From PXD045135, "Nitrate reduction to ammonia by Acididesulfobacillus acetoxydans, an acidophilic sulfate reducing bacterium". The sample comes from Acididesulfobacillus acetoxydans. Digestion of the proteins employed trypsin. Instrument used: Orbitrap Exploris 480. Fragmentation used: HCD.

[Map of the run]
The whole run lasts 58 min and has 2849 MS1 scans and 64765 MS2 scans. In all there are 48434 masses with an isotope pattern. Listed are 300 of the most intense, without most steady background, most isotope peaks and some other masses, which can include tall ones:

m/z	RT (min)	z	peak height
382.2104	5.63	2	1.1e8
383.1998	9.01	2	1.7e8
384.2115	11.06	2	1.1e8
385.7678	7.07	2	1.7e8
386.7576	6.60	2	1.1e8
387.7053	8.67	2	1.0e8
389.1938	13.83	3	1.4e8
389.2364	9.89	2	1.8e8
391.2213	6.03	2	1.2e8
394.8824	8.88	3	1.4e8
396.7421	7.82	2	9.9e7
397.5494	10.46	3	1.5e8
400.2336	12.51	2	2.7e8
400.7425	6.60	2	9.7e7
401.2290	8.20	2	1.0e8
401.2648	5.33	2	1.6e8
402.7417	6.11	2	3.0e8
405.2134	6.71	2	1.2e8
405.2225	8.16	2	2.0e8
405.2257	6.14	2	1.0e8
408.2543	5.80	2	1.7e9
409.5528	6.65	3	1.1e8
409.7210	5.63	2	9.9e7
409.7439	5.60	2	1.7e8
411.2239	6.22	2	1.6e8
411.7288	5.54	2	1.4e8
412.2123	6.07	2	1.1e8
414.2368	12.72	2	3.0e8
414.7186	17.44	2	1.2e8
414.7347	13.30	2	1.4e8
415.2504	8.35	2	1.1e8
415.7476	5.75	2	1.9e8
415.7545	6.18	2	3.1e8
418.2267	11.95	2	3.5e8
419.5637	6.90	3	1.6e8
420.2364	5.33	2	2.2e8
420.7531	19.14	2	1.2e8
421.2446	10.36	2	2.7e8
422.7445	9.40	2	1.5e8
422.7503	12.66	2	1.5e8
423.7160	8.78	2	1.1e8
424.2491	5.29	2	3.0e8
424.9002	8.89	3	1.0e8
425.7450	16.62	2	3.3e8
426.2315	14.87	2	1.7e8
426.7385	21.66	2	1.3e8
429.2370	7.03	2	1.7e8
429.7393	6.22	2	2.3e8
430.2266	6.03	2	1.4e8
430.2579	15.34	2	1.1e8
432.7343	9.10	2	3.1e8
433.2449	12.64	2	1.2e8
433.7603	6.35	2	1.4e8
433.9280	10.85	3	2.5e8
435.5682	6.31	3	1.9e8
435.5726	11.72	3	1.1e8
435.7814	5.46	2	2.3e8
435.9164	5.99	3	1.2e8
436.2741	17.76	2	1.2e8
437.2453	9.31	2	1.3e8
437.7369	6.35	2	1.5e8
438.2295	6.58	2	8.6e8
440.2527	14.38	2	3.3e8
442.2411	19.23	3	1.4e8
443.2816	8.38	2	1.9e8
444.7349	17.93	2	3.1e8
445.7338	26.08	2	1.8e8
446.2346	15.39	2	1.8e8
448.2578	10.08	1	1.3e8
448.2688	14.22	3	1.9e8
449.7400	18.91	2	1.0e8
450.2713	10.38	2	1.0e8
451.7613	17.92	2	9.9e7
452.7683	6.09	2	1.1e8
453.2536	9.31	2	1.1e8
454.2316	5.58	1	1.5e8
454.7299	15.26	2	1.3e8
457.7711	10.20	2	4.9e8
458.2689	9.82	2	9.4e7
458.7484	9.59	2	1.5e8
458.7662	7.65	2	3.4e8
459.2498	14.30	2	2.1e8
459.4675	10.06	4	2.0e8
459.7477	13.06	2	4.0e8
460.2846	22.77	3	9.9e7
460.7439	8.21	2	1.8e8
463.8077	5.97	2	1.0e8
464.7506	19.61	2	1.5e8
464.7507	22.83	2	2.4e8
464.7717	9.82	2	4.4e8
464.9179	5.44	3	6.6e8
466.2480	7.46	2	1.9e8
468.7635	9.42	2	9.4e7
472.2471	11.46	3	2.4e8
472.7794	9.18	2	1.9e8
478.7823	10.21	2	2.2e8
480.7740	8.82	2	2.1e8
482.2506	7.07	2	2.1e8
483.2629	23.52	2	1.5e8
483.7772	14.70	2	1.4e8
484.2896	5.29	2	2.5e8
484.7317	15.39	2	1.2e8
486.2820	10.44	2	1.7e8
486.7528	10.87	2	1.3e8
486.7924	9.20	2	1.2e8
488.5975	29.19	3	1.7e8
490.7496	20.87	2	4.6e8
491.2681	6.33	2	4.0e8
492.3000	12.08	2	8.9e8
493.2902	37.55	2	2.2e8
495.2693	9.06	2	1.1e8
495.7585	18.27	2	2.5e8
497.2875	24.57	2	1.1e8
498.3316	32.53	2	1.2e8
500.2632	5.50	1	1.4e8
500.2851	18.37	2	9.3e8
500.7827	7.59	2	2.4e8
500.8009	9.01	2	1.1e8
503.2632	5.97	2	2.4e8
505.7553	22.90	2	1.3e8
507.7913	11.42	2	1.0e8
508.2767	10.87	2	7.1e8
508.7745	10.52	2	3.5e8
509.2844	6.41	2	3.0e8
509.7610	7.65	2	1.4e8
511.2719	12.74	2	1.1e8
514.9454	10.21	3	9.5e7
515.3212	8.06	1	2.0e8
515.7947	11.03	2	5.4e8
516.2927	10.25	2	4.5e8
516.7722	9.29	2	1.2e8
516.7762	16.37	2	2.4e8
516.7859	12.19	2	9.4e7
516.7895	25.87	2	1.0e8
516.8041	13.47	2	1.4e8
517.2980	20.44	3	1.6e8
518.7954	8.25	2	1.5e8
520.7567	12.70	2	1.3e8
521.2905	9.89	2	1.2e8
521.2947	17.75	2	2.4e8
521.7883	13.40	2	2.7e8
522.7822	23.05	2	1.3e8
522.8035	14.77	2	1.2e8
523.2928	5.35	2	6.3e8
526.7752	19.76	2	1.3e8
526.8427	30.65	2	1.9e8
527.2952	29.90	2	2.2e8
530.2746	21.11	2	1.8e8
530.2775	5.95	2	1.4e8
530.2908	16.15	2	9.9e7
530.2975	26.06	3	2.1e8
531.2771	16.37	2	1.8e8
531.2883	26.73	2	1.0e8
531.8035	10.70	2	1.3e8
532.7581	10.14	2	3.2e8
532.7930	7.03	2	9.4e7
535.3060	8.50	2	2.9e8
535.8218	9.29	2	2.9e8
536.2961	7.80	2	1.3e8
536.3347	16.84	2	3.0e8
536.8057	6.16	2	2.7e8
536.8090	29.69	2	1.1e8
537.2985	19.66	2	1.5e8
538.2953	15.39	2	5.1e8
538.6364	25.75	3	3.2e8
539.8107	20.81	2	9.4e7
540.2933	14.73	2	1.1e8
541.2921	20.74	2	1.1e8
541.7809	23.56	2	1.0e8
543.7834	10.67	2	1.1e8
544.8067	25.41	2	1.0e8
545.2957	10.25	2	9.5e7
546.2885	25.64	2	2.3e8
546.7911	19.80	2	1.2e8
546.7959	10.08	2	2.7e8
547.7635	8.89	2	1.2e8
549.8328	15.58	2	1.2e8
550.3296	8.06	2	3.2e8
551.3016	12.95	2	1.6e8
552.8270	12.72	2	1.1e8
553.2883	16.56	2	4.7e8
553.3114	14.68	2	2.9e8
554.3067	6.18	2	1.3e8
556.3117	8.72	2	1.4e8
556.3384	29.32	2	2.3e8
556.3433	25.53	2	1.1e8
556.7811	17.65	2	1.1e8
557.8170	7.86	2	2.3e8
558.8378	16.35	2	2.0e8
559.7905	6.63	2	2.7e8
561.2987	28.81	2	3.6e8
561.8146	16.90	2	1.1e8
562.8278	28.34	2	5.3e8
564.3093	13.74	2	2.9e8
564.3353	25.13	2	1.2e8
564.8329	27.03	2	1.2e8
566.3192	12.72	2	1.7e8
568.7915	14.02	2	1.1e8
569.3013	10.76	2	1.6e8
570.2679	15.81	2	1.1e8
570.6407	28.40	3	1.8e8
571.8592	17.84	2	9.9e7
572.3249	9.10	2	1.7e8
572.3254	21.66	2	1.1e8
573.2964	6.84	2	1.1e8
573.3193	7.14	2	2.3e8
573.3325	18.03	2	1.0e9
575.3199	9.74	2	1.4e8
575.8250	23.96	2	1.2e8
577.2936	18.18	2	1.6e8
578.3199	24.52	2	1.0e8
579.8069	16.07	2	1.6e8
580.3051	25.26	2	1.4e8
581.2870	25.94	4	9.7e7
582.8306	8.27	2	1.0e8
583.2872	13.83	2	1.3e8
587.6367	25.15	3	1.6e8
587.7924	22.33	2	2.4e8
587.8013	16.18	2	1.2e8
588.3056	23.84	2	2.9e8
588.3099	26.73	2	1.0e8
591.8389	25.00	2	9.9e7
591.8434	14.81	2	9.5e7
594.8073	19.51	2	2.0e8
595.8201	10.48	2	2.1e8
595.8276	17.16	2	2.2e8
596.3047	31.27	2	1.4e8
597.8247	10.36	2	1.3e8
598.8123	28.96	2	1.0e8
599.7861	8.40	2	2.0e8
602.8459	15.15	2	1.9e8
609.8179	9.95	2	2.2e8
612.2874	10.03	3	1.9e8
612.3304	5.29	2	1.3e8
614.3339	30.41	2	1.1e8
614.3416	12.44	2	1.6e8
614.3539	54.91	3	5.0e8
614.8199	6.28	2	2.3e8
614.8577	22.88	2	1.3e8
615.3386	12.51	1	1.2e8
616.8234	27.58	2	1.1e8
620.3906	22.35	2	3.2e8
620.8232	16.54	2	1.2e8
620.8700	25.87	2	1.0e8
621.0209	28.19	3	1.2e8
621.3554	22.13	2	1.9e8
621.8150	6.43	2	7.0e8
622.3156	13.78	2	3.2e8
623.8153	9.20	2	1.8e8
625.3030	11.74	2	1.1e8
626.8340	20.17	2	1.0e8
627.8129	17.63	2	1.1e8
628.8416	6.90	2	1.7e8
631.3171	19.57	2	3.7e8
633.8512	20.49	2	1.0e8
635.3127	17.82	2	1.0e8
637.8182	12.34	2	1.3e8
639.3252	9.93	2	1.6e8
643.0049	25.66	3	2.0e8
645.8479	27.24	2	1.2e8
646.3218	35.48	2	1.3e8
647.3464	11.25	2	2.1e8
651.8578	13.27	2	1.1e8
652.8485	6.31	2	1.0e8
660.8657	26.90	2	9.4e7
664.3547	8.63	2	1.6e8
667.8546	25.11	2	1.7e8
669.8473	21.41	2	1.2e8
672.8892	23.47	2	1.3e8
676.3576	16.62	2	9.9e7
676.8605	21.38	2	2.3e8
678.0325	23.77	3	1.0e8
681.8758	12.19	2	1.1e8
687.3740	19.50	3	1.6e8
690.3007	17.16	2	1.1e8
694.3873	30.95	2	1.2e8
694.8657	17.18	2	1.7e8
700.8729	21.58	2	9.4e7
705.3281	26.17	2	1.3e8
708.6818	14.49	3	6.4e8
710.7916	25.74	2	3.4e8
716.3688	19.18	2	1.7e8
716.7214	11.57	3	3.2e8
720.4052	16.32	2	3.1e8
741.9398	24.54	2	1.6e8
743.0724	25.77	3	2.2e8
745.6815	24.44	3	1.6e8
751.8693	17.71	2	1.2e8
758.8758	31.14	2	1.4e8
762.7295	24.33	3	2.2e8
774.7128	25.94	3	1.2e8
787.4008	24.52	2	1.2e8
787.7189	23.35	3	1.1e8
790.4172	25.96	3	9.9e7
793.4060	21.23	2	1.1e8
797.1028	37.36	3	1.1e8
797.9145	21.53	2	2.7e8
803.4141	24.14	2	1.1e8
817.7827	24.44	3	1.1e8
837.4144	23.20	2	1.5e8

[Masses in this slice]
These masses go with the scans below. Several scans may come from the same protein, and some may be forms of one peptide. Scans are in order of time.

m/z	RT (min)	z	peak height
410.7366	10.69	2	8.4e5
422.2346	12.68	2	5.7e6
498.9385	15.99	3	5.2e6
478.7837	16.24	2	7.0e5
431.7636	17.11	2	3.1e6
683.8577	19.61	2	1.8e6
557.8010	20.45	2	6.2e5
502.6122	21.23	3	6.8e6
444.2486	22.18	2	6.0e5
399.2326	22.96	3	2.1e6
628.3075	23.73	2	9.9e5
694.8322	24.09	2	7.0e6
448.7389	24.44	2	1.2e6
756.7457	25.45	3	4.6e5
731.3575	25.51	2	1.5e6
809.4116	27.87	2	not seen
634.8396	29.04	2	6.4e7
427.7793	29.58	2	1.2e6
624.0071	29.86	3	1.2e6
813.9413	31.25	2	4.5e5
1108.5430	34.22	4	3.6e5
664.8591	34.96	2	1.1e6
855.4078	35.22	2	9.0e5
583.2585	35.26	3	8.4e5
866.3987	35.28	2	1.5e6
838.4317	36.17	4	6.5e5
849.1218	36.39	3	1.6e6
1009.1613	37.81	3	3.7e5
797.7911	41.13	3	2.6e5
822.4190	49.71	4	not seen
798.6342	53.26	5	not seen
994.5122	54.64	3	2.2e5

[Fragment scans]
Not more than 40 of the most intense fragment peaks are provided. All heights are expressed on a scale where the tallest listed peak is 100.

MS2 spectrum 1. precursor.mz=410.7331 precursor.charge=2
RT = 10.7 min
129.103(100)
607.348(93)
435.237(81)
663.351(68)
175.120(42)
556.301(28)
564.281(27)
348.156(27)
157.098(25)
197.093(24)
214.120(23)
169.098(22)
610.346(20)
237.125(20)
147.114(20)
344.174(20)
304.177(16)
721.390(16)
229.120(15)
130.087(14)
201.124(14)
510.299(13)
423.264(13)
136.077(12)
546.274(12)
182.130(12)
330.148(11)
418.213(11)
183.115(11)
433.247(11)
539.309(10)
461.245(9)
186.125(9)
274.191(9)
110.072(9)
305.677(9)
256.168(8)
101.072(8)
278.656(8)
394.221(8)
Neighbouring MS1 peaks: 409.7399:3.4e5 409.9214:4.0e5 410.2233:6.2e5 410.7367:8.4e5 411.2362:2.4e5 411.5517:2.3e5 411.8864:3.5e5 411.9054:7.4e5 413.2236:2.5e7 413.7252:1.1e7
Peak annotations: 147.114 = y(1) | 423.264 = y(3) | 510.299 = y(4) | 607.348 = y(5) | 304.177 = y(5) 2+ | 721.390 = y(6) | 214.120 = b(2) | 129.103 = y(1)-H2O | 130.087 = y(1)-NH3 | 197.093 = b(2)-NH3 | 186.125 = a(2) | 330.148 = int(PSY-H2O) | 348.156 = int(PSY) | 461.245 = int(PSYL) | 136.077 = immonium Y
Candidate peptides: {"VNPSYLK": 0.99}

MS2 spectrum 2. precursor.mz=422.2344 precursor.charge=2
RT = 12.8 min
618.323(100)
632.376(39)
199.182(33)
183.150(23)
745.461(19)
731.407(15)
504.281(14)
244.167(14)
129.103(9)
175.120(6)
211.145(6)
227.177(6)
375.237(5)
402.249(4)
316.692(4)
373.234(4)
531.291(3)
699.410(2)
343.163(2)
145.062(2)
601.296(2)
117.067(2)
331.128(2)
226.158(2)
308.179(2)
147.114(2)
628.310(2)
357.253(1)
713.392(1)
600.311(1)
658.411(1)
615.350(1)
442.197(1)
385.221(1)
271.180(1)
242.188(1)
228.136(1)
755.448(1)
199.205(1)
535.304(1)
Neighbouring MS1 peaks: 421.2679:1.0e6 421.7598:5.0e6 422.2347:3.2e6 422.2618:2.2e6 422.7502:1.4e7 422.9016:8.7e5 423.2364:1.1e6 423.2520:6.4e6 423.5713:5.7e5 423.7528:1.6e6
Peak annotations: 147.114 = y(1) | 244.167 = y(2) | 357.253 = y(3) | 699.410 = y(6) | 145.062 = b(2) | 600.311 = b(6) | 129.103 = y(1)-H2O | 226.158 = y(2)-H2O | 117.067 = a(2)
Candidate peptides: {"GSDNLIPK": 0.90}
Another precursor seems to contribute: LISENLR [z=2] - 175.120 = y(1) | 227.177 = b(2) | 402.249 = y(3) | 531.291 = y(4) | 618.323 = y(5) | 731.407 = y(6)

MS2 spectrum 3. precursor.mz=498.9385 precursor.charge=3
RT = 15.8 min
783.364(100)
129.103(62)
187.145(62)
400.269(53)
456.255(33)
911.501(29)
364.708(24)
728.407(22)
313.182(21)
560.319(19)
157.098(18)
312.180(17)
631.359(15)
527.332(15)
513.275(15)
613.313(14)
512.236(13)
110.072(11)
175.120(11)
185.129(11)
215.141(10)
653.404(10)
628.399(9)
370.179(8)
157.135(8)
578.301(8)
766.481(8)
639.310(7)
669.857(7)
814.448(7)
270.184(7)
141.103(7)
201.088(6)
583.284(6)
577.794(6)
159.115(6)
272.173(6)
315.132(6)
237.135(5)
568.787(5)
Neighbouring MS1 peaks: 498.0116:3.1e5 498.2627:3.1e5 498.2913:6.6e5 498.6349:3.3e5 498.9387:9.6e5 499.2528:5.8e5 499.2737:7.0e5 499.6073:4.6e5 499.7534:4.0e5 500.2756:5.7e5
Peak annotations: 400.269 = y(3) | 814.448 = y(7) | 911.501 = y(8) | 456.255 = y(8) 2+ | 513.275 = y(9) 2+ | 577.794 = y(10) 2+ | 613.313 = y(11) 2+ | 669.857 = y(12) 2+ | 157.098 = b(2) | 270.184 = b(3) | 568.787 = y(10)-H2O 2+ | 129.103 = a(2) | 315.132 = int(AEN) | 512.236 = int(PGEID)
Candidate peptides: {"GVLAENPGEIDPRK": 0.99}

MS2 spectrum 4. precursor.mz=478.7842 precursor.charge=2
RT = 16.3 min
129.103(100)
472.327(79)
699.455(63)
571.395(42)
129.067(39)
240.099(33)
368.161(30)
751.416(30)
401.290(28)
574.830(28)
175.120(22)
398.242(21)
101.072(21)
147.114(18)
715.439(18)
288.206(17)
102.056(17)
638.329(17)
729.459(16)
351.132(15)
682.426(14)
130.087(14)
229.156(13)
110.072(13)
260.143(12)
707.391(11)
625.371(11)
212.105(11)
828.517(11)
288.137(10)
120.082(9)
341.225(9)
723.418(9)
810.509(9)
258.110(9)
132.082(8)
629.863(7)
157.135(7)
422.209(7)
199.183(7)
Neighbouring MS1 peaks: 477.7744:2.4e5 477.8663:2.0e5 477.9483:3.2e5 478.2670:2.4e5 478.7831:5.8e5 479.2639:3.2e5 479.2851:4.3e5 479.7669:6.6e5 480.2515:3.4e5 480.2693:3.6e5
Peak annotations: 175.120 = y(1) | 288.206 = y(2) | 401.290 = y(3) | 472.327 = y(4) | 571.395 = y(5) | 699.455 = y(6) | 258.110 = b(2) | 682.426 = y(6)-NH3 | 240.099 = b(2)-H2O | 368.161 = b(3)-H2O | 102.056 = a(1) | 101.072 = immonium Q
Candidate peptides: {"EQQVALLR": 0.99}

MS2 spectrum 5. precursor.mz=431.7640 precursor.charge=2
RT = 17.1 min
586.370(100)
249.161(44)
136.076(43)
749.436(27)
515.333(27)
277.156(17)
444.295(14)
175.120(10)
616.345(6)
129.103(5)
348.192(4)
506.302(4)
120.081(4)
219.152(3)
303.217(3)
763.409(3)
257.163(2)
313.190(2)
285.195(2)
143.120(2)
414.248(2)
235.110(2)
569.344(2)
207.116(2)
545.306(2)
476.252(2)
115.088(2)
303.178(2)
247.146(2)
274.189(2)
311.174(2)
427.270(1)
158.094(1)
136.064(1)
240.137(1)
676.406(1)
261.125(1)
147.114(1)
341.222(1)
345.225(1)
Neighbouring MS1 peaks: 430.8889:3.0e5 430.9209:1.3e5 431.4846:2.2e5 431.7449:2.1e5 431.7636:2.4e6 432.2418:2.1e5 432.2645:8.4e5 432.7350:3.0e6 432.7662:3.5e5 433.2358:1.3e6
Peak annotations: 175.120 = y(1) | 274.189 = y(2) | 444.295 = y(4) | 515.333 = y(5) | 586.370 = y(6) | 749.436 = y(7) | 277.156 = b(2) | 348.192 = b(3) | 476.252 = b(5) | 158.094 = y(1)-NH3 | 257.163 = y(2)-NH3 | 427.270 = y(4)-NH3 | 569.344 = y(6)-NH3 | 249.161 = a(2) | 207.116 = int(YA-CO) | 235.110 = int(YA) | 313.190 = int(AAGI) | 341.222 = int(AGIV) | 136.076 = immonium Y
Candidate peptides: {"LYAAGIVR": 0.99}

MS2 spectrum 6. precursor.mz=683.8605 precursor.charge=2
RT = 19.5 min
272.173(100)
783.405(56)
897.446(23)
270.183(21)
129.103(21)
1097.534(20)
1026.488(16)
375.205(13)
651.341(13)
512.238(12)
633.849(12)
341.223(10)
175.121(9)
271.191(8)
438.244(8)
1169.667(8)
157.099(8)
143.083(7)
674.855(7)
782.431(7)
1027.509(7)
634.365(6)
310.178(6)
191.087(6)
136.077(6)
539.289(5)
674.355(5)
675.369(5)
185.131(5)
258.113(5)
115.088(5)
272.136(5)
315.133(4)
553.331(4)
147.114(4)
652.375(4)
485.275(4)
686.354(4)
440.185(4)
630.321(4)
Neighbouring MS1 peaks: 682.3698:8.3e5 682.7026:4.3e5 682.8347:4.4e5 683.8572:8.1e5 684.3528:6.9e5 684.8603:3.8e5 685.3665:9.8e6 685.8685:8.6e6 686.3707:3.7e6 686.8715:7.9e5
Relative to scan 3, this peptide measures about 128.09 Da lighter. Shared peaks include scan 3's b(2) and b(3). Shifted by that mass: scan 3's y(7) to 686.354 (y(6) here), y(8) to 783.405 (y(7) here).
Peak annotations: 175.121 = y(1) | 272.173 = y(2) | 686.354 = y(6) | 783.405 = y(7) | 897.446 = y(8) | 1026.488 = y(9) | 1097.534 = y(10) | 157.099 = b(2) | 270.183 = b(3) | 341.223 = b(4) | 129.103 = a(2) | 674.855 = precursor-H2O 2+ | 185.131 = int(LA) | 315.133 = int(AEN) | 512.238 = int(PGEID)
Candidate peptides: {"GVLAENPGEIDPR": 0.99}

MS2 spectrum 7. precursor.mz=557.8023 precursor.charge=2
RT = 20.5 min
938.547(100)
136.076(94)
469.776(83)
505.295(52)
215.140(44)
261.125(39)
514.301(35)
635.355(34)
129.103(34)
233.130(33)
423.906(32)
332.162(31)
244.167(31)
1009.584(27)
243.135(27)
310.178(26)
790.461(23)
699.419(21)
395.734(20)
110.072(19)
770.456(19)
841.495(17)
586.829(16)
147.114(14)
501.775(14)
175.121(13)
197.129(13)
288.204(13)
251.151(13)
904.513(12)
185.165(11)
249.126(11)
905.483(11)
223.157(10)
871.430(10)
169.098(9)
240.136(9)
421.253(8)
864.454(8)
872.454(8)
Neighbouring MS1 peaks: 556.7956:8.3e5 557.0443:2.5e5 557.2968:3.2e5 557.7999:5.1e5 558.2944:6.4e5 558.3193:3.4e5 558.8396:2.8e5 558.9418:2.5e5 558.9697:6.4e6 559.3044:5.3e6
Peak annotations: 147.114 = y(1) | 244.167 = y(2) | 864.454 = y(8) | 251.151 = b(2) | 871.430 = b(8) | 129.103 = y(1)-H2O | 223.157 = a(2) | 110.072 = immonium H
Candidate peptides: {"HLTFSLGDPK": 0.50}

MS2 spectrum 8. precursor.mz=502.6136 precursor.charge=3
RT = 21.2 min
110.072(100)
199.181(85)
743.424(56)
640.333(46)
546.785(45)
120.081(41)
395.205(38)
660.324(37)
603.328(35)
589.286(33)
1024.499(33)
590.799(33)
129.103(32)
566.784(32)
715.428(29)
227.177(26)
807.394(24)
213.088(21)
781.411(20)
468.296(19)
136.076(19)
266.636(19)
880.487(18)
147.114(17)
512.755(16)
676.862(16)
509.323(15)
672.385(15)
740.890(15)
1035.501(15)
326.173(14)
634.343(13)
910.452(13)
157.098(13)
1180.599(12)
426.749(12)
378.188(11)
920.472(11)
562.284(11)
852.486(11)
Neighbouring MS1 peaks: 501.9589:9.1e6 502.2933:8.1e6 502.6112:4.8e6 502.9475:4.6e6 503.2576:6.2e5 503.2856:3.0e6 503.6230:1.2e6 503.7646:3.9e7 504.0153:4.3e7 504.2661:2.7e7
Peak annotations: 147.114 = y(1) | 634.343 = y(5) | 781.411 = y(6) | 910.452 = y(7) | 1024.499 = y(8) | 512.755 = y(8) 2+ | 562.284 = y(9) 2+ | 1180.599 = y(10) | 590.799 = y(10) 2+ | 640.333 = y(11) 2+ | 227.177 = b(2) | 129.103 = y(1)-H2O | 199.181 = a(2) | 120.081 = immonium F
Candidate peptides: {"IIVGVNEFTKEEK": 0.99}

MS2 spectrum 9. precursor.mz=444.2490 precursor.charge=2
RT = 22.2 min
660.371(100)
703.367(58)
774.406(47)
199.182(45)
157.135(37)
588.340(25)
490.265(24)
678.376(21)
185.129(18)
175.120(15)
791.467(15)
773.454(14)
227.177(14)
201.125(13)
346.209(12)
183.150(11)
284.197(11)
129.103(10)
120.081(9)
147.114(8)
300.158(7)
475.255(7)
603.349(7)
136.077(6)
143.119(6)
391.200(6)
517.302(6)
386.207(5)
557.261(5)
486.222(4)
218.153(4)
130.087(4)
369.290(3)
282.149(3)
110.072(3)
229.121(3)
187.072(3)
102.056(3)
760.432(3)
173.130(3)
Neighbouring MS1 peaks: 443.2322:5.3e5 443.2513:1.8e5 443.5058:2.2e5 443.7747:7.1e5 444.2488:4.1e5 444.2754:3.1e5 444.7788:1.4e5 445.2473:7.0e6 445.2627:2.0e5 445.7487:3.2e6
Peak annotations: 147.114 = y(1) | 218.153 = y(2) | 346.209 = y(4) | 475.255 = y(5) | 588.340 = y(6) | 703.367 = y(7) | 774.406 = y(8) | 185.129 = b(2) | 300.158 = b(3) | 129.103 = y(1)-H2O | 130.087 = y(1)-NH3 | 201.125 = y(2)-NH3 | 282.149 = b(3)-H2O | 157.135 = a(2) | 187.072 = int(AD) | 229.121 = int(DL) | 102.056 = immonium E
Candidate peptides: {"LADLEGAAK": 0.99}

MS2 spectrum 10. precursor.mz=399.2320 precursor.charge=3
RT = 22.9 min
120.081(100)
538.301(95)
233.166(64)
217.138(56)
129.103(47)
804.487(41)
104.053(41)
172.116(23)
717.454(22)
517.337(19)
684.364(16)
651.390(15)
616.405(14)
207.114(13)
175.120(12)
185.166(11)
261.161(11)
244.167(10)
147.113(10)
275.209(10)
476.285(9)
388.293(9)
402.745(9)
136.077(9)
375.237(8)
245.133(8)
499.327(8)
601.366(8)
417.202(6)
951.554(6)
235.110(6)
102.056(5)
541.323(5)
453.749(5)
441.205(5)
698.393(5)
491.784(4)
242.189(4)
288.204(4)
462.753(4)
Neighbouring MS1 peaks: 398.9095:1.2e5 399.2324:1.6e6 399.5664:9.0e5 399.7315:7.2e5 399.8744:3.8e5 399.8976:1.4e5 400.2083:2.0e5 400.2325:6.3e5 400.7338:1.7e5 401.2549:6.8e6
Peak annotations: 147.113 = y(1) | 275.209 = y(2) | 388.293 = y(3) | 517.337 = y(4) | 616.405 = y(5) | 717.454 = y(6) | 804.487 = y(7) | 402.745 = y(7) 2+ | 951.554 = y(8) | 476.285 = y(8) 2+ | 245.133 = b(2) | 129.103 = y(1)-H2O | 499.327 = y(4)-H2O | 217.138 = a(2) | 207.114 = int(FS-CO) | 233.166 = int(LF-CO) | 235.110 = int(FS) | 242.189 = int(LK) | 261.161 = int(LF) | 417.202 = int(STVE) | 102.056 = immonium E | 104.053 = immonium M | 120.081 = immonium F
Candidate peptides: {"MLFSTVELKK": 0.99}

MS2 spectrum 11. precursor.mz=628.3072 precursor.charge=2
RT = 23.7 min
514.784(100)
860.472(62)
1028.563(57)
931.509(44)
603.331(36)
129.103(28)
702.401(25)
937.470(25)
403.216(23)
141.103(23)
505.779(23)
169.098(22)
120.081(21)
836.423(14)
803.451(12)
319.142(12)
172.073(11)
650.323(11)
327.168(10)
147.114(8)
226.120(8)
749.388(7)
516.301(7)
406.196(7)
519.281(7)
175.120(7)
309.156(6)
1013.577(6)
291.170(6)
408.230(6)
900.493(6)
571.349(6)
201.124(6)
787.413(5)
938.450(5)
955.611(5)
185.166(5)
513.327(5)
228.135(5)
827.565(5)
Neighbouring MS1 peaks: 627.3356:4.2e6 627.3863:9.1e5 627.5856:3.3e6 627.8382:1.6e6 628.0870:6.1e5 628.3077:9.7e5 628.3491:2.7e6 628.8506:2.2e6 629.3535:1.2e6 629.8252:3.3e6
Peak annotations: 147.114 = y(1) | 291.170 = y(3) | 406.196 = y(4) | 519.281 = y(5) | 650.323 = y(6) | 749.388 = y(7) | 836.423 = y(8) | 937.470 = y(9) | 172.073 = b(2) | 319.142 = b(3) | 129.103 = y(1)-H2O | 120.081 = immonium F
Candidate peptides: {"NGFTSVMIDGSK": 0.99}
Another precursor seems to contribute: GGIPAGTVSIPMR [z=2] - 175.120 = y(1) | 228.135 = b(3) | 403.216 = y(3) | 516.301 = y(4) | 603.331 = y(5) | 702.401 = y(6) | 803.451 = y(7) | 860.472 = y(8) | 931.509 = y(9) | 1028.563 = y(10)

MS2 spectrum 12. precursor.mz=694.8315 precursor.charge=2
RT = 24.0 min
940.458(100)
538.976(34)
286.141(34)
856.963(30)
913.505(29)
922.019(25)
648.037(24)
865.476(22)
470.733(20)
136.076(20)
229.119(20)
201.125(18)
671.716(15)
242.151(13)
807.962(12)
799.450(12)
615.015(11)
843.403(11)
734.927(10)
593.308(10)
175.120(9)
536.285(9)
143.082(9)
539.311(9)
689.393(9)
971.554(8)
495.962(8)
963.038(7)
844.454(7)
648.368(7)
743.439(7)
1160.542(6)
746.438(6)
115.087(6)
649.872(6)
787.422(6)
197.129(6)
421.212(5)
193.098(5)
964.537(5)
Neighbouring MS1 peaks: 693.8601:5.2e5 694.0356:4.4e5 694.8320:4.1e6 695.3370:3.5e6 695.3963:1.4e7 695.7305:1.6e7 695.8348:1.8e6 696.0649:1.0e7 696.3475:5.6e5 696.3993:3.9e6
Peak annotations: 175.120 = y(1) | 536.285 = y(4) | 843.403 = y(7) | 940.458 = y(8) | 470.733 = y(8) 2+ | 1160.542 = y(10) | 229.119 = b(2) | 286.141 = b(3) | 201.125 = a(2) | 136.076 = immonium Y
Candidate peptides: {"DLGYPGSYPYTR": 0.99}

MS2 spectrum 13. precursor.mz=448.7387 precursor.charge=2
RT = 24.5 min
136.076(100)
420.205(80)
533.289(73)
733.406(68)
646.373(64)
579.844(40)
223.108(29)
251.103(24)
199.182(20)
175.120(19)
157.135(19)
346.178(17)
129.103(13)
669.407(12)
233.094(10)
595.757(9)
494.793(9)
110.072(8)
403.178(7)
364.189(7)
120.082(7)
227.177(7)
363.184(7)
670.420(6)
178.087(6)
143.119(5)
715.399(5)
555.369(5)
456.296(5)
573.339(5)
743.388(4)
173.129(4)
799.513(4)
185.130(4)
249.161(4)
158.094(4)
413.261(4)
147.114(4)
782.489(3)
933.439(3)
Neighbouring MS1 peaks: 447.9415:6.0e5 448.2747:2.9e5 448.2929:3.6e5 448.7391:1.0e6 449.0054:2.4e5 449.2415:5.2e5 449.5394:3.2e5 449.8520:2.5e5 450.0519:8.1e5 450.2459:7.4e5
Peak annotations: 175.120 = y(1) | 363.184 = y(3) | 420.205 = y(4) | 533.289 = y(5) | 646.373 = y(6) | 733.406 = y(7) | 251.103 = b(2) | 364.189 = b(3) | 158.094 = y(1)-NH3 | 403.178 = y(4)-NH3 | 715.399 = y(7)-H2O | 233.094 = b(2)-H2O | 346.178 = b(3)-H2O | 223.108 = a(2) | 199.182 = int(LL-CO) | 227.177 = int(LL) | 136.076 = immonium Y
Candidate peptides: {"YSLLGGMR": 0.99}

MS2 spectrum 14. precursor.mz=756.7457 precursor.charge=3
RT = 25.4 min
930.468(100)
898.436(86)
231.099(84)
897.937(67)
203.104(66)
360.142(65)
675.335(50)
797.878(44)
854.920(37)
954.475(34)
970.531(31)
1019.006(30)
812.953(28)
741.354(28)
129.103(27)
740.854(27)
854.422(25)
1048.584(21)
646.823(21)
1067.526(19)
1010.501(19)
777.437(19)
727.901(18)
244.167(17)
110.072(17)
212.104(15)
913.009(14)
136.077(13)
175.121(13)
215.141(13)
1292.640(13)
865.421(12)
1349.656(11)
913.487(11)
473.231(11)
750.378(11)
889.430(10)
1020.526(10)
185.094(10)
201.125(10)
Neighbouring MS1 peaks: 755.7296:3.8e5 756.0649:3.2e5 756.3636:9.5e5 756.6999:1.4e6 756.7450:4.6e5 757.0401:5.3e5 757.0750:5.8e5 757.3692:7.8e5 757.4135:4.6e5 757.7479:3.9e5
Peak annotations: 244.167 = y(2) | 727.901 = y(14) 2+ | 777.437 = y(15) 2+ | 812.953 = y(16) 2+ | 913.009 = y(18) 2+ | 970.531 = y(19) 2+ | 1048.584 = y(21) 2+ | 129.103 = y(1)-H2O | 212.104 = b(3)-H2O | 110.072 = immonium H | 136.077 = immonium Y
Candidate peptides: {"ATGVDSLAVAIGTAHGRYQGVPK": 0.90}
Another precursor seems to contribute: TEELSLNMGPQHPSMHGVFR [z=3] - 175.121 = y(1) | 231.099 = b(2) | 360.142 = b(3) | 930.468 = y(8) | 1067.526 = y(9) | 1292.640 = y(11) | 1349.656 = y(12)

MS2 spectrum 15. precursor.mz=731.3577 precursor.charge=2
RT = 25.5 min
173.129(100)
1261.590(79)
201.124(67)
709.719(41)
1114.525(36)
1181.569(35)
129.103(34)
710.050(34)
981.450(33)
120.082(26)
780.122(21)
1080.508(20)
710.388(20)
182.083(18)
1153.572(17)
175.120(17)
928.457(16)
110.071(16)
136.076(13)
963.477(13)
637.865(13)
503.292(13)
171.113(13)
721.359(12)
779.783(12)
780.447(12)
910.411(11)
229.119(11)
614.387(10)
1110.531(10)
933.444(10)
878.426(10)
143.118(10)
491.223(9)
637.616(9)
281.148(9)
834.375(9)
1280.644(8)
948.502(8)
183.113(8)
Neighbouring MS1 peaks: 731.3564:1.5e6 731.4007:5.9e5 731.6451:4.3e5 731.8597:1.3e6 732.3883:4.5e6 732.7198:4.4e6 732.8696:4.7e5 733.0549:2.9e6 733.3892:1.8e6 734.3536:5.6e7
Peak annotations: 182.083 = y(1) | 281.148 = y(2) | 928.457 = y(7) | 1114.525 = y(9) | 1261.590 = y(10) | 201.124 = b(2) | 1110.531 = b(9) | 1181.569 = b(10) | 1280.644 = b(11) | 183.113 = b(2)-H2O | 173.129 = a(2) | 1153.572 = a(10) | 143.118 = int(AV-CO) | 171.113 = int(AV) | 120.082 = immonium F | 136.076 = immonium Y
Candidate peptides: {"TVFGEYREQAVY": 0.99}

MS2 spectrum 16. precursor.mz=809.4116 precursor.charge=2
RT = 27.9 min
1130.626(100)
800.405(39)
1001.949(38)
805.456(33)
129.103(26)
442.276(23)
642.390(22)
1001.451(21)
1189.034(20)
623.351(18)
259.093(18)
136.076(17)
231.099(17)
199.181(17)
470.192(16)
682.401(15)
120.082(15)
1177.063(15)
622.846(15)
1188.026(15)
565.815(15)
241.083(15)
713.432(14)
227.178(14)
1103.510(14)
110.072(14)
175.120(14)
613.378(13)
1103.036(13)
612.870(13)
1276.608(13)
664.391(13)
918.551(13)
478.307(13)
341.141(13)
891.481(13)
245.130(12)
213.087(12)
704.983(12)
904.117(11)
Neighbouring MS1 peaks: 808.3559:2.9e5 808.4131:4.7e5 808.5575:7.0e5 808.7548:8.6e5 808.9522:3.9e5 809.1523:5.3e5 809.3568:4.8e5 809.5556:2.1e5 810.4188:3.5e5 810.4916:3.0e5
Peak annotations: 175.120 = y(1) | 442.276 = y(4) | 642.390 = y(6) | 805.456 = y(7) | 918.551 = y(8) | 1130.626 = y(10) | 565.815 = y(10) 2+ | 259.093 = b(2) | 241.083 = b(2)-H2O | 470.192 = b(5)-H2O | 231.099 = a(2) | 800.405 = precursor-H2O 2+ | 213.087 = int(PD) | 136.076 = immonium Y
Candidate peptides: {"EEAGTPDIYSLPAVR": 0.99}

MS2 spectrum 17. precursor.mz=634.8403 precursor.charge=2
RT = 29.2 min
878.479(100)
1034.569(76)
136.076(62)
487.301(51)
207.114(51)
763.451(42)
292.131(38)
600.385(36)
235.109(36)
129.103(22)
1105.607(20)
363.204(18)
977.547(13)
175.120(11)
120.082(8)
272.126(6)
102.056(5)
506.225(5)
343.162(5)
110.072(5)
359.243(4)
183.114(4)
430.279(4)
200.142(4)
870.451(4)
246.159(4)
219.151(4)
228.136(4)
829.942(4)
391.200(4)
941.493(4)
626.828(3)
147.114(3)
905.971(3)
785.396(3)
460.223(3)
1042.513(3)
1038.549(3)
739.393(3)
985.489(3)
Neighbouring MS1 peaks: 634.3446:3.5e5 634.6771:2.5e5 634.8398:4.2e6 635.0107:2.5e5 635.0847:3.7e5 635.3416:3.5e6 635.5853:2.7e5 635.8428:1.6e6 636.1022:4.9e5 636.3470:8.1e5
Peak annotations: 175.120 = y(1) | 246.159 = y(2) | 359.243 = y(3) | 430.279 = y(4) | 487.301 = y(5) | 600.385 = y(6) | 763.451 = y(7) | 878.479 = y(8) | 977.547 = y(9) | 1034.569 = y(10) | 1105.607 = y(11) | 235.109 = b(2) | 292.131 = b(3) | 391.200 = b(4) | 506.225 = b(5) | 207.114 = a(2) | 363.204 = a(4) | 228.136 = int(AGV) | 272.126 = int(GVD) | 343.162 = int(AGVD) | 136.076 = immonium Y
Candidate peptides: {"YAGVDYIGALAR": 0.99}

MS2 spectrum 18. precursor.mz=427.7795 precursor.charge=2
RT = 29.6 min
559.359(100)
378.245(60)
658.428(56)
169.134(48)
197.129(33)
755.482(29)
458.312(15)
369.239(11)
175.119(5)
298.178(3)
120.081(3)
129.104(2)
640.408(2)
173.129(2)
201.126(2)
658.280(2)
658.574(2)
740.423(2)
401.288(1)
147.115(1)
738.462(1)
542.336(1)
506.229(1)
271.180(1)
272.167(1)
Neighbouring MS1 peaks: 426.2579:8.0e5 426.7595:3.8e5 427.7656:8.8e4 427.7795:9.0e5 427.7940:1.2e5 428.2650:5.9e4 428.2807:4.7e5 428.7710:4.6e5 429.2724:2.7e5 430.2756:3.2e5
Peak annotations: 175.119 = y(1) | 401.288 = y(3) | 458.312 = y(4) | 559.359 = y(5) | 658.428 = y(6) | 755.482 = y(7) | 378.245 = y(7) 2+ | 197.129 = b(2) | 271.180 = y(2)-NH3 | 542.336 = y(5)-NH3 | 369.239 = y(7)-H2O 2+ | 169.134 = a(2) | 173.129 = int(VT-CO) | 201.126 = int(VT) | 298.178 = int(PVT)
Candidate peptides: {"VPVTGLLR": 0.99}

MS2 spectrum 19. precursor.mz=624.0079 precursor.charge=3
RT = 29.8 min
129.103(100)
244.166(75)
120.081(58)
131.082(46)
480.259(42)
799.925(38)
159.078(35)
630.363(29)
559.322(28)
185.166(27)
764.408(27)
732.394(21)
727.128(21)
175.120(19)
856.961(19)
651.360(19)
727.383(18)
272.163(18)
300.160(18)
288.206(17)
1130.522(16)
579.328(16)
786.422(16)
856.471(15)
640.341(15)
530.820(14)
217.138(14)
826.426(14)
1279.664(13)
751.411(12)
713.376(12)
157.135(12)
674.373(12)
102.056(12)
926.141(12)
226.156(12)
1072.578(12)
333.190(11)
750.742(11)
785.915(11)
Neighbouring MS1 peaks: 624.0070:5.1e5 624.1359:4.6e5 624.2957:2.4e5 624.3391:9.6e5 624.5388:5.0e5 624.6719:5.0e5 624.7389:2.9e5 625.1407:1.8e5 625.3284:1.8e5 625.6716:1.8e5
Peak annotations: 244.166 = y(2) | 764.408 = y(15) 2+ | 799.925 = y(16) 2+ | 856.471 = y(17) 2+ | 159.078 = b(2) | 272.163 = b(3) | 129.103 = y(1)-H2O | 226.156 = y(2)-H2O | 826.426 = y(8)-NH3 | 131.082 = a(2) | 102.056 = immonium E
Candidate peptides: {"SALADLEGAAKGSDNLIPK": 0.90}

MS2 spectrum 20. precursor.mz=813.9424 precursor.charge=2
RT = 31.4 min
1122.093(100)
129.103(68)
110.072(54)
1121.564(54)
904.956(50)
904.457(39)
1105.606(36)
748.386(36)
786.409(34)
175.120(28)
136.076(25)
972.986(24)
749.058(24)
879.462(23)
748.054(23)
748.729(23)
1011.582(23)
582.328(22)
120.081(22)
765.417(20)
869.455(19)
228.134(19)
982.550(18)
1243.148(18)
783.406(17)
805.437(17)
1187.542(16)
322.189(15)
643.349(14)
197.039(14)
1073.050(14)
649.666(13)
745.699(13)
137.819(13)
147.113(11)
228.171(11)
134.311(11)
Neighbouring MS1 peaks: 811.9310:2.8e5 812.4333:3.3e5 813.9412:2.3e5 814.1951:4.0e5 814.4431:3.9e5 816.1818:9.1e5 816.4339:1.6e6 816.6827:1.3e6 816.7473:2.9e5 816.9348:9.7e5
Peak annotations: none
Candidate peptides: not identified

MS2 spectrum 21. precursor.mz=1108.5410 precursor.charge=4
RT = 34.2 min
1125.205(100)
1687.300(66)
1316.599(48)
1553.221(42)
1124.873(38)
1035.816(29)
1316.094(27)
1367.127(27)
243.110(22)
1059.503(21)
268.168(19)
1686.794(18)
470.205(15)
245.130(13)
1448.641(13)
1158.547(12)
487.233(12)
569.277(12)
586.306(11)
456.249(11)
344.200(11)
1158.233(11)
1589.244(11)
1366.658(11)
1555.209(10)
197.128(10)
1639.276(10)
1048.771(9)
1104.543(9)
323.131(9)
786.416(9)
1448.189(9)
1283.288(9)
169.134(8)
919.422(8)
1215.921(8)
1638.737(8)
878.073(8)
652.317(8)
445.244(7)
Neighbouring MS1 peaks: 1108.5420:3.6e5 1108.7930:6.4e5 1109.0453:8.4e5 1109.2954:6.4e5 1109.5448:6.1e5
Peak annotations: 1316.094 = y(23) 2+ | 1553.221 = y(27) 2+ | 1035.816 = y(27) 3+ | 1059.503 = y(28) 3+ | 1686.794 = y(30) 2+ | 1124.873 = y(30) 3+ | 243.110 = b(2) | 487.233 = b(4) | 586.306 = b(5) | 786.416 = b(7) | 1215.921 = b(34) 3+ | 323.131 = b(3)-NH3 | 470.205 = b(4)-NH3 | 569.277 = b(5)-NH3 | 268.168 = int(PVA) | 344.200 = int(PFV) | 445.244 = int(PFVT) | 1125.205 = y(30) 3+ iso1 | 1316.599 = y(23) 2+ iso1 | 1687.300 = y(30) 2+ iso1
Candidate peptides: {"QNPFVTVSSVPVAPLYTPEHSAGTDYERDLGYPGSYPYTR": 0.60}

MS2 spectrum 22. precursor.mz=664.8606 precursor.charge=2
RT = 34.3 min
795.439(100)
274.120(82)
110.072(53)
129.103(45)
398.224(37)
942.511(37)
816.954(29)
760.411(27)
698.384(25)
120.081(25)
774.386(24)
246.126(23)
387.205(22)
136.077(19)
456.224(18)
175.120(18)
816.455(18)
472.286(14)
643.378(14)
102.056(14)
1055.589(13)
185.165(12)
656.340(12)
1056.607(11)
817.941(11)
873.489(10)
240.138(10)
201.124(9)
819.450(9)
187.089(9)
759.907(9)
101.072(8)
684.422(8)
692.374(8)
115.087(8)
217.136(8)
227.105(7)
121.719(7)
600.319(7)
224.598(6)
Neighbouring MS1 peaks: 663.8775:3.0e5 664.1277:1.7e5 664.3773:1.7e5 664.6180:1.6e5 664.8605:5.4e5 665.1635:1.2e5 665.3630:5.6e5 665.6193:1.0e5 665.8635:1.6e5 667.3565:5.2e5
Peak annotations: 175.120 = y(1) | 472.286 = y(4) | 698.384 = y(6) | 795.439 = y(7) | 398.224 = y(7) 2+ | 942.511 = y(8) | 1055.589 = y(9) | 274.120 = b(2) | 387.205 = b(3) | 246.126 = a(2) | 656.340 = precursor-NH3 2+ | 201.124 = int(SL) | 227.105 = int(PE) | 102.056 = immonium E | 120.081 = immonium F
Candidate peptides: {"SWIFPPEPSLR": 0.99}

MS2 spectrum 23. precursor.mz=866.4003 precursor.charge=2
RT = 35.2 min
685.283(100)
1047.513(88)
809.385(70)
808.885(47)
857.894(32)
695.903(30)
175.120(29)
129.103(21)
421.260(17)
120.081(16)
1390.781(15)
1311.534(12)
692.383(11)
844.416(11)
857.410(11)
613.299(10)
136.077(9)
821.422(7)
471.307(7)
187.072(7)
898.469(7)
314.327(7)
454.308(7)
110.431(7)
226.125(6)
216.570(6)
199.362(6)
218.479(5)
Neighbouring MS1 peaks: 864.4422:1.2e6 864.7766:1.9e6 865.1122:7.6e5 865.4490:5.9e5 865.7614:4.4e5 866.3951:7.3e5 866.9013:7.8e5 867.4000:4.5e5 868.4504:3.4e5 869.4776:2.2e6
Peak annotations: 175.120 = y(1) | 421.260 = y(3) | 692.383 = y(6) | 821.422 = y(7) | 1047.513 = y(9) | 808.885 = y(14) 2+ | 187.072 = b(2) | 685.283 = b(6) | 1311.534 = b(12) | 857.410 = precursor-H2O 2+ | 857.894 = precursor-NH3 2+ | 120.081 = immonium F | 809.385 = y(14) 2+ iso1
Candidate peptides: {"DALFTDPEEAAEFVR + a sodium ion in place of a proton (+21.982 Da) (site open)": 0.90}

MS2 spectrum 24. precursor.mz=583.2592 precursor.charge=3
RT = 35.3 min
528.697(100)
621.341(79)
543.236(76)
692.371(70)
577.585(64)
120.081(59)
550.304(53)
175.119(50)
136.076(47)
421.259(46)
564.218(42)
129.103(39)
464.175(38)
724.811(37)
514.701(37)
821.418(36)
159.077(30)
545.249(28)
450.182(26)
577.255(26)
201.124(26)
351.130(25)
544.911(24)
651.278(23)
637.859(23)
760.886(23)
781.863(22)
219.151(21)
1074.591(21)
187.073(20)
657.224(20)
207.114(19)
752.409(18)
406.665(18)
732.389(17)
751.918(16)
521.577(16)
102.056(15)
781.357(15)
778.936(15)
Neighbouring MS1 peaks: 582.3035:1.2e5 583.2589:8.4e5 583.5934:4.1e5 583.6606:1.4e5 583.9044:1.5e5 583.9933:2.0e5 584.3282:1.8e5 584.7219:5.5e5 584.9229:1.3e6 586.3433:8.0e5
Compared with scan 23, the neutral mass is about 15.97 Da heavier. Recurring here: scan 23's b(2), y(1), y(3), y(6) and y(7).
Peak annotations: 175.119 = y(1) | 421.259 = y(3) | 550.304 = y(4) | 621.341 = y(5) | 692.371 = y(6) | 821.418 = y(7) | 543.236 = y(9) 2+ | 651.278 = y(11) 2+ | 724.811 = y(12) 2+ | 781.357 = y(13) 2+ | 187.073 = b(2) | 159.077 = a(2) | 577.255 = precursor-H2O 3+ | 577.585 = precursor-NH3 3+ | 102.056 = immonium E | 120.081 = immonium F | 781.863 = y(13) 2+ iso1
Candidate peptides: {"DALFTDPEEAAEFVR, carrying a calcium ion in place of two protons (+37.947 Da) at an undetermined site": 0.90}

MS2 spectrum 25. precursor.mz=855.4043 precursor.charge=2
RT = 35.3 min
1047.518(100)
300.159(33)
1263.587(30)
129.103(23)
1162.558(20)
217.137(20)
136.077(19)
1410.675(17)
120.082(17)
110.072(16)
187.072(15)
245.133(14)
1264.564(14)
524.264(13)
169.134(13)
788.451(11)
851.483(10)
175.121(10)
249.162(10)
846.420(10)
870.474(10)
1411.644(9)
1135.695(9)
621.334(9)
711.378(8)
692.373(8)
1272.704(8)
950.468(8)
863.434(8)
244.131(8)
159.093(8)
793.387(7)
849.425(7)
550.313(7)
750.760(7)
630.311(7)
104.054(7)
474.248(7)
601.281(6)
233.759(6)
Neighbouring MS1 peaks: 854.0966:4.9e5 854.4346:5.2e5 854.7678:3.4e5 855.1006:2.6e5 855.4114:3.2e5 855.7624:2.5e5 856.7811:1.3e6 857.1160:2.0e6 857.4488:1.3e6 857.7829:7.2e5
Against scan 23, the neutral mass is about 21.99 Da lighter. Recurring here: scan 23's b(2), y(1), y(6) and y(9).
Peak annotations: 175.121 = y(1) | 550.313 = y(4) | 621.334 = y(5) | 692.373 = y(6) | 950.468 = y(8) | 1047.518 = y(9) | 524.264 = y(9) 2+ | 1162.558 = y(10) | 1263.587 = y(11) | 1410.675 = y(12) | 187.072 = b(2) | 300.159 = b(3) | 846.420 = precursor-H2O 2+ | 120.082 = immonium F
Candidate peptides: {"DALFTDPEEAAEFVR": 0.90}

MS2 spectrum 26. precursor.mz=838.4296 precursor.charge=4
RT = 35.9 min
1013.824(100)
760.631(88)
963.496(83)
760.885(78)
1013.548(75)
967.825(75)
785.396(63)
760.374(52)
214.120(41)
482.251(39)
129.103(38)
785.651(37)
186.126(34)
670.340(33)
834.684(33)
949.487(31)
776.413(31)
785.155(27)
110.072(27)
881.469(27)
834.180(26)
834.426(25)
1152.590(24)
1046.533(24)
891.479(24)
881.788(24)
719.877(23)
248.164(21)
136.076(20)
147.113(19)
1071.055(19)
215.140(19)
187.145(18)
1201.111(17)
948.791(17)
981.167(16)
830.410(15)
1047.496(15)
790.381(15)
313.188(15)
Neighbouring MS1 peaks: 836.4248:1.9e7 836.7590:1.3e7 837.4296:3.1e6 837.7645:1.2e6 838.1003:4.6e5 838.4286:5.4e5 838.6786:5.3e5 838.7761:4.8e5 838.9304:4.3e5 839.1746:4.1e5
Peak annotations: none
Candidate peptides: unassigned

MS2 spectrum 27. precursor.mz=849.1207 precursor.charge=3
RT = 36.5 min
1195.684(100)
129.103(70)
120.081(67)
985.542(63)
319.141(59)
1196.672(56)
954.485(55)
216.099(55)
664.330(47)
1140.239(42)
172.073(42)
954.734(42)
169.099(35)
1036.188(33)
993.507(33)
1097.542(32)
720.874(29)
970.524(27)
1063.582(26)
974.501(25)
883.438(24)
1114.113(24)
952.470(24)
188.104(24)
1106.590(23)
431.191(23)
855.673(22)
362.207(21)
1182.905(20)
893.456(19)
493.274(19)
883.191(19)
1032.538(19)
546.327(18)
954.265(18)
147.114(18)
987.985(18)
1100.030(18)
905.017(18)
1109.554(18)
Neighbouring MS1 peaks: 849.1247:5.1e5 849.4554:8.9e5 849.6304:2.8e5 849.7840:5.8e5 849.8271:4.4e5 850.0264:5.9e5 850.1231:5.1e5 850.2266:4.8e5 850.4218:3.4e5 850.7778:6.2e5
Relative to scan 11, this peptide measures about 1289.74 Da heavier. The peaks in common include scan 11's b(2), b(3) and y(1).
Peak annotations: 147.114 = y(1) | 362.207 = y(3) | 546.327 = y(5) | 985.542 = y(9) | 493.274 = y(9) 2+ | 1195.684 = y(11) | 905.017 = y(17) 2+ | 970.524 = y(18) 2+ | 1063.582 = y(20) 2+ | 1114.113 = y(21) 2+ | 172.073 = b(2) | 319.141 = b(3) | 129.103 = y(1)-H2O | 120.081 = immonium F
Candidate peptides: {"NGFTSVMIDGSKLPLPDNIALTNK": 0.90}

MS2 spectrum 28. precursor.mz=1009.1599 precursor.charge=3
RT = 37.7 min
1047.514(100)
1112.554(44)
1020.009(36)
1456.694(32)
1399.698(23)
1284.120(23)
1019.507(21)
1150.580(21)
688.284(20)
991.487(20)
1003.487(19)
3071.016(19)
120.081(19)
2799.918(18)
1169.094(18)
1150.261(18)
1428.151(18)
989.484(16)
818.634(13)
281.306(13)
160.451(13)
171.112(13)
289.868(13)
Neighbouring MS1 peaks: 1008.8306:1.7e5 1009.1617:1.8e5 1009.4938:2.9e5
Peak annotations: 1047.514 = y(9) | 1019.507 = y(18) 2+ | 1112.554 = y(20) 2+ | 1169.094 = y(21) 2+ | 1284.120 = y(23) 2+ | 171.112 = b(2) | 688.284 = b(7) | 989.484 = b(19) 2+ | 120.081 = immonium F | 1020.009 = y(18) 2+ iso1
Candidate peptides: {"IGGTEDDISVTARDALFTDPEEAAEFVR isolated at M+1": 0.60}

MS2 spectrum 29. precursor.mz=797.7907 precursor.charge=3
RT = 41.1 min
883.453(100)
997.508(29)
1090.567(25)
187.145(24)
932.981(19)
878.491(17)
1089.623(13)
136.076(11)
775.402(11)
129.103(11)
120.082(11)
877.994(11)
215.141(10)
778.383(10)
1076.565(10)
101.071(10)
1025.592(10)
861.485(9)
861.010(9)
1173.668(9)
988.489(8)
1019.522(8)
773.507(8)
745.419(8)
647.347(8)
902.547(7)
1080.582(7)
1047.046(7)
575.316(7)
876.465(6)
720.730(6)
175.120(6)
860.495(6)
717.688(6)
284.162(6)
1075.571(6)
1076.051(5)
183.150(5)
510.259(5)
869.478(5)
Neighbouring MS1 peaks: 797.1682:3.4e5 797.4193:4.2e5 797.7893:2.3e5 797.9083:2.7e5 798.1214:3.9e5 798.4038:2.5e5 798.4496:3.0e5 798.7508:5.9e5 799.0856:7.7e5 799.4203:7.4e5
Peak annotations: 175.120 = y(1) | 575.316 = y(5) | 745.419 = y(7) | 1173.668 = y(11) | 860.495 = y(16) 2+ | 215.141 = b(2) | 1080.582 = y(20)-NH3 2+ | 187.145 = a(2) | 101.071 = immonium Q | 120.082 = immonium F
Candidate peptides: {"TLQTDLPHALKPFALVAETLGR": 0.90}

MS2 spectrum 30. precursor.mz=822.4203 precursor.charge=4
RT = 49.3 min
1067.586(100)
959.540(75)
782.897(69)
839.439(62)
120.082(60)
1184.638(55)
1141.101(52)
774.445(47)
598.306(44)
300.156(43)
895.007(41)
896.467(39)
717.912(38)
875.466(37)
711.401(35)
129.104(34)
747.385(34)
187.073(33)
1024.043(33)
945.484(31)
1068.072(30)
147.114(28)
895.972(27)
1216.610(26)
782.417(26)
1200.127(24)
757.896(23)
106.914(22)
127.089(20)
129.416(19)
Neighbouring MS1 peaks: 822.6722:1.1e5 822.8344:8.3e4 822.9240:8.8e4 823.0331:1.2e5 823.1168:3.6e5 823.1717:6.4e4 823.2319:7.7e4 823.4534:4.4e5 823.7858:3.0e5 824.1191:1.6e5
Peak annotations: 598.306 = y(6) | 711.401 = y(7) | 782.417 = y(8) | 875.466 = y(26) 3+ | 187.073 = b(2) | 300.156 = b(3) | 120.082 = immonium F
Candidate peptides: {"DALFTDPEEAAEFVRATGVDSLAVAIGTAHGR": 0.60}

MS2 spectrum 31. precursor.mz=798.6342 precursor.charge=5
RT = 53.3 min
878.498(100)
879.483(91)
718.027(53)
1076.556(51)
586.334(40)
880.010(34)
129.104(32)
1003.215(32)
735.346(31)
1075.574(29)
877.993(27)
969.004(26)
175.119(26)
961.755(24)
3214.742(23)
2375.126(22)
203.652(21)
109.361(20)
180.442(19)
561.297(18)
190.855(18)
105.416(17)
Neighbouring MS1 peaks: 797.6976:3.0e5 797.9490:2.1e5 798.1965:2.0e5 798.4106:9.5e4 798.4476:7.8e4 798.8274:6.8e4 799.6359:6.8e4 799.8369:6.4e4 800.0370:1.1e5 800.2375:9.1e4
Peak annotations: none
Candidate peptides: unidentified

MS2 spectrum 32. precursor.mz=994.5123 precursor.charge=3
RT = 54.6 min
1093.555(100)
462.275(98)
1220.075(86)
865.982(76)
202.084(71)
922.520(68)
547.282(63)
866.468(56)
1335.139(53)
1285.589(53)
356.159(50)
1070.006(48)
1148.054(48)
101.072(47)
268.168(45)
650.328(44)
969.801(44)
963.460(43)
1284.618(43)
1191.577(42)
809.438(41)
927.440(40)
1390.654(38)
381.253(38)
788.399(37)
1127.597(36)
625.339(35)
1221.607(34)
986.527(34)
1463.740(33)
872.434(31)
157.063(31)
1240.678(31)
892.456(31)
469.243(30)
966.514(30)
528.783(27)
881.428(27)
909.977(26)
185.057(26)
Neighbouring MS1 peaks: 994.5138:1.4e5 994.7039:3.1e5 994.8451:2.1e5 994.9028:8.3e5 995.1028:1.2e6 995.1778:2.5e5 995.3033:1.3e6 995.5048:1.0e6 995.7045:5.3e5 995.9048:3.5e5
Peak annotations: 650.328 = y(6) | 892.456 = y(8) | 872.434 = b(8) | 528.783 = b(10) 2+ | 1127.597 = b(11) | 1240.678 = b(12) | 101.072 = immonium Q
Candidate peptides: {"RIEEMGGVLAAIGQNFFQQEIADAAFR": 0.60}

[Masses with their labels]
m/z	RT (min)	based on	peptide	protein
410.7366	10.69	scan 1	VNPSYLK	Peptidase M28 (A0A8S0WDR2)
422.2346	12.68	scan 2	GSDNLIPK	Methylmalonyl-CoA mutase (A0A8S0W337)
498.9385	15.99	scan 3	GVLAENPGEIDPRK	D-tagatose-1,6-bisphosphate aldolase subunit GatY (A0A8S0WVP0)
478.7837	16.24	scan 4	EQQVALLR	Uncharacterized protein (A0A8S0VXM3)
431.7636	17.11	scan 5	LYAAGIVR	siroheme decarboxylase (A0A8S0WP75)
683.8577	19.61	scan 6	GVLAENPGEIDPR	D-tagatose-1,6-bisphosphate aldolase subunit GatY (A0A8S0WVP0)
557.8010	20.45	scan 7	HLTFSLGDPK (only a guess)	Peptidase M28 (A0A8S0WDR2), if the peptide is right
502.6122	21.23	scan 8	IIVGVNEFTKEEK	Methylmalonyl-CoA mutase (A0A8S0W337)
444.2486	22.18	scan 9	LADLEGAAK	Methylmalonyl-CoA mutase (A0A8S0W337)
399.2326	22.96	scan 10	MLFSTVELKK	siroheme decarboxylase (A0A8S0WP75)
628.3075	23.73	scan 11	NGFTSVMIDGSK	D-tagatose-1,6-bisphosphate aldolase subunit GatY (A0A8S0WVP0)
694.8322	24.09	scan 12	DLGYPGSYPYTR	Methylmalonyl-CoA mutase (A0A8S0W337)
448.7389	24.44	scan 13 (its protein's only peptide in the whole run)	YSLLGGMR	nuoH (rests on one peptide)
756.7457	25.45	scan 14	ATGVDSLAVAIGTAHGRYQGVPK	D-tagatose-1,6-bisphosphate aldolase subunit GatY (A0A8S0WVP0)
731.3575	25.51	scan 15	TVFGEYREQAVY	Methylmalonyl-CoA mutase (A0A8S0W337)
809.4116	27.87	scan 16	EEAGTPDIYSLPAVR	siroheme decarboxylase (A0A8S0WP75)
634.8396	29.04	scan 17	YAGVDYIGALAR	D-tagatose-1,6-bisphosphate aldolase subunit GatY (A0A8S0WVP0)
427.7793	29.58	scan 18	VPVTGLLR	D-tagatose-1,6-bisphosphate aldolase subunit GatY (A0A8S0WVP0)
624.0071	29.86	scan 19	SALADLEGAAKGSDNLIPK	Methylmalonyl-CoA mutase (A0A8S0W337)
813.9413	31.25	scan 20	no label	-
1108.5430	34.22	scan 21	QNPFVTVSSVPVAPLYTPEHSAGTDYERDLGYPGSYPYTR (uncertain)	Methylmalonyl-CoA mutase (A0A8S0W337), if the peptide is right
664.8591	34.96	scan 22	SWIFPPEPSLR	Methylmalonyl-CoA mutase (A0A8S0W337)
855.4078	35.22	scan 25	DALFTDPEEAAEFVR	D-tagatose-1,6-bisphosphate aldolase subunit GatY (A0A8S0WVP0)
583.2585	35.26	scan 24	DALFTDPEEAAEFVR with a calcium ion in place of two protons (+37.947 Da); the site is not settled	D-tagatose-1,6-bisphosphate aldolase subunit GatY (A0A8S0WVP0)
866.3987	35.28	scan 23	DALFTDPEEAAEFVR and a sodium ion in place of a proton (+21.982 Da), position not fixed by the fragments	D-tagatose-1,6-bisphosphate aldolase subunit GatY (A0A8S0WVP0)
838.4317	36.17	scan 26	no label	-
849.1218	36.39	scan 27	NGFTSVMIDGSKLPLPDNIALTNK	D-tagatose-1,6-bisphosphate aldolase subunit GatY (A0A8S0WVP0)
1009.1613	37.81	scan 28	IGGTEDDISVTARDALFTDPEEAAEFVR isolated at M+1 (uncertain)	D-tagatose-1,6-bisphosphate aldolase subunit GatY (A0A8S0WVP0), if the peptide is right
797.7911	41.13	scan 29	TLQTDLPHALKPFALVAETLGR	siroheme decarboxylase (A0A8S0WP75)
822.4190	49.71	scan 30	DALFTDPEEAAEFVRATGVDSLAVAIGTAHGR (uncertain)	D-tagatose-1,6-bisphosphate aldolase subunit GatY (A0A8S0WVP0), if the peptide is right
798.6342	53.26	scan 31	no label	-
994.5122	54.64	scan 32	RIEEMGGVLAAIGQNFFQQEIADAAFR (uncertain)	Methylmalonyl-CoA mutase (A0A8S0W337), if the peptide is right

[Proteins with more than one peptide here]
- Scans 2, 8, 9, 12, 15, 19 and 22: 7 peptides of Methylmalonyl-CoA mutase (DEACI_1922, A0A8S0W337). These scans cover residues 48-59, 196-206, 451-463, 497-515 and 535-546 of its 546 residues. Scans 21 and 32 may belong here too.
- Scans 3, 6, 11, 14, 17, 18, 23, 24, 25 and 27: 8 peptides of D-tagatose-1,6-bisphosphate aldolase subunit GatY (DEACI_0378, A0A8S0WVP0). These scans cover residues 4-11, 56-67, 96-119, 151-188 and 245-258 of its 291 residues. Scans 28 and 30 may belong here too.
- Scans 5, 10, 16 and 29: 4 peptides of siroheme decarboxylase (DEACI_2422, A0A8S0WP75). These scans cover residues 44-51, 124-138, 207-228 and 334-343 of its 352 residues.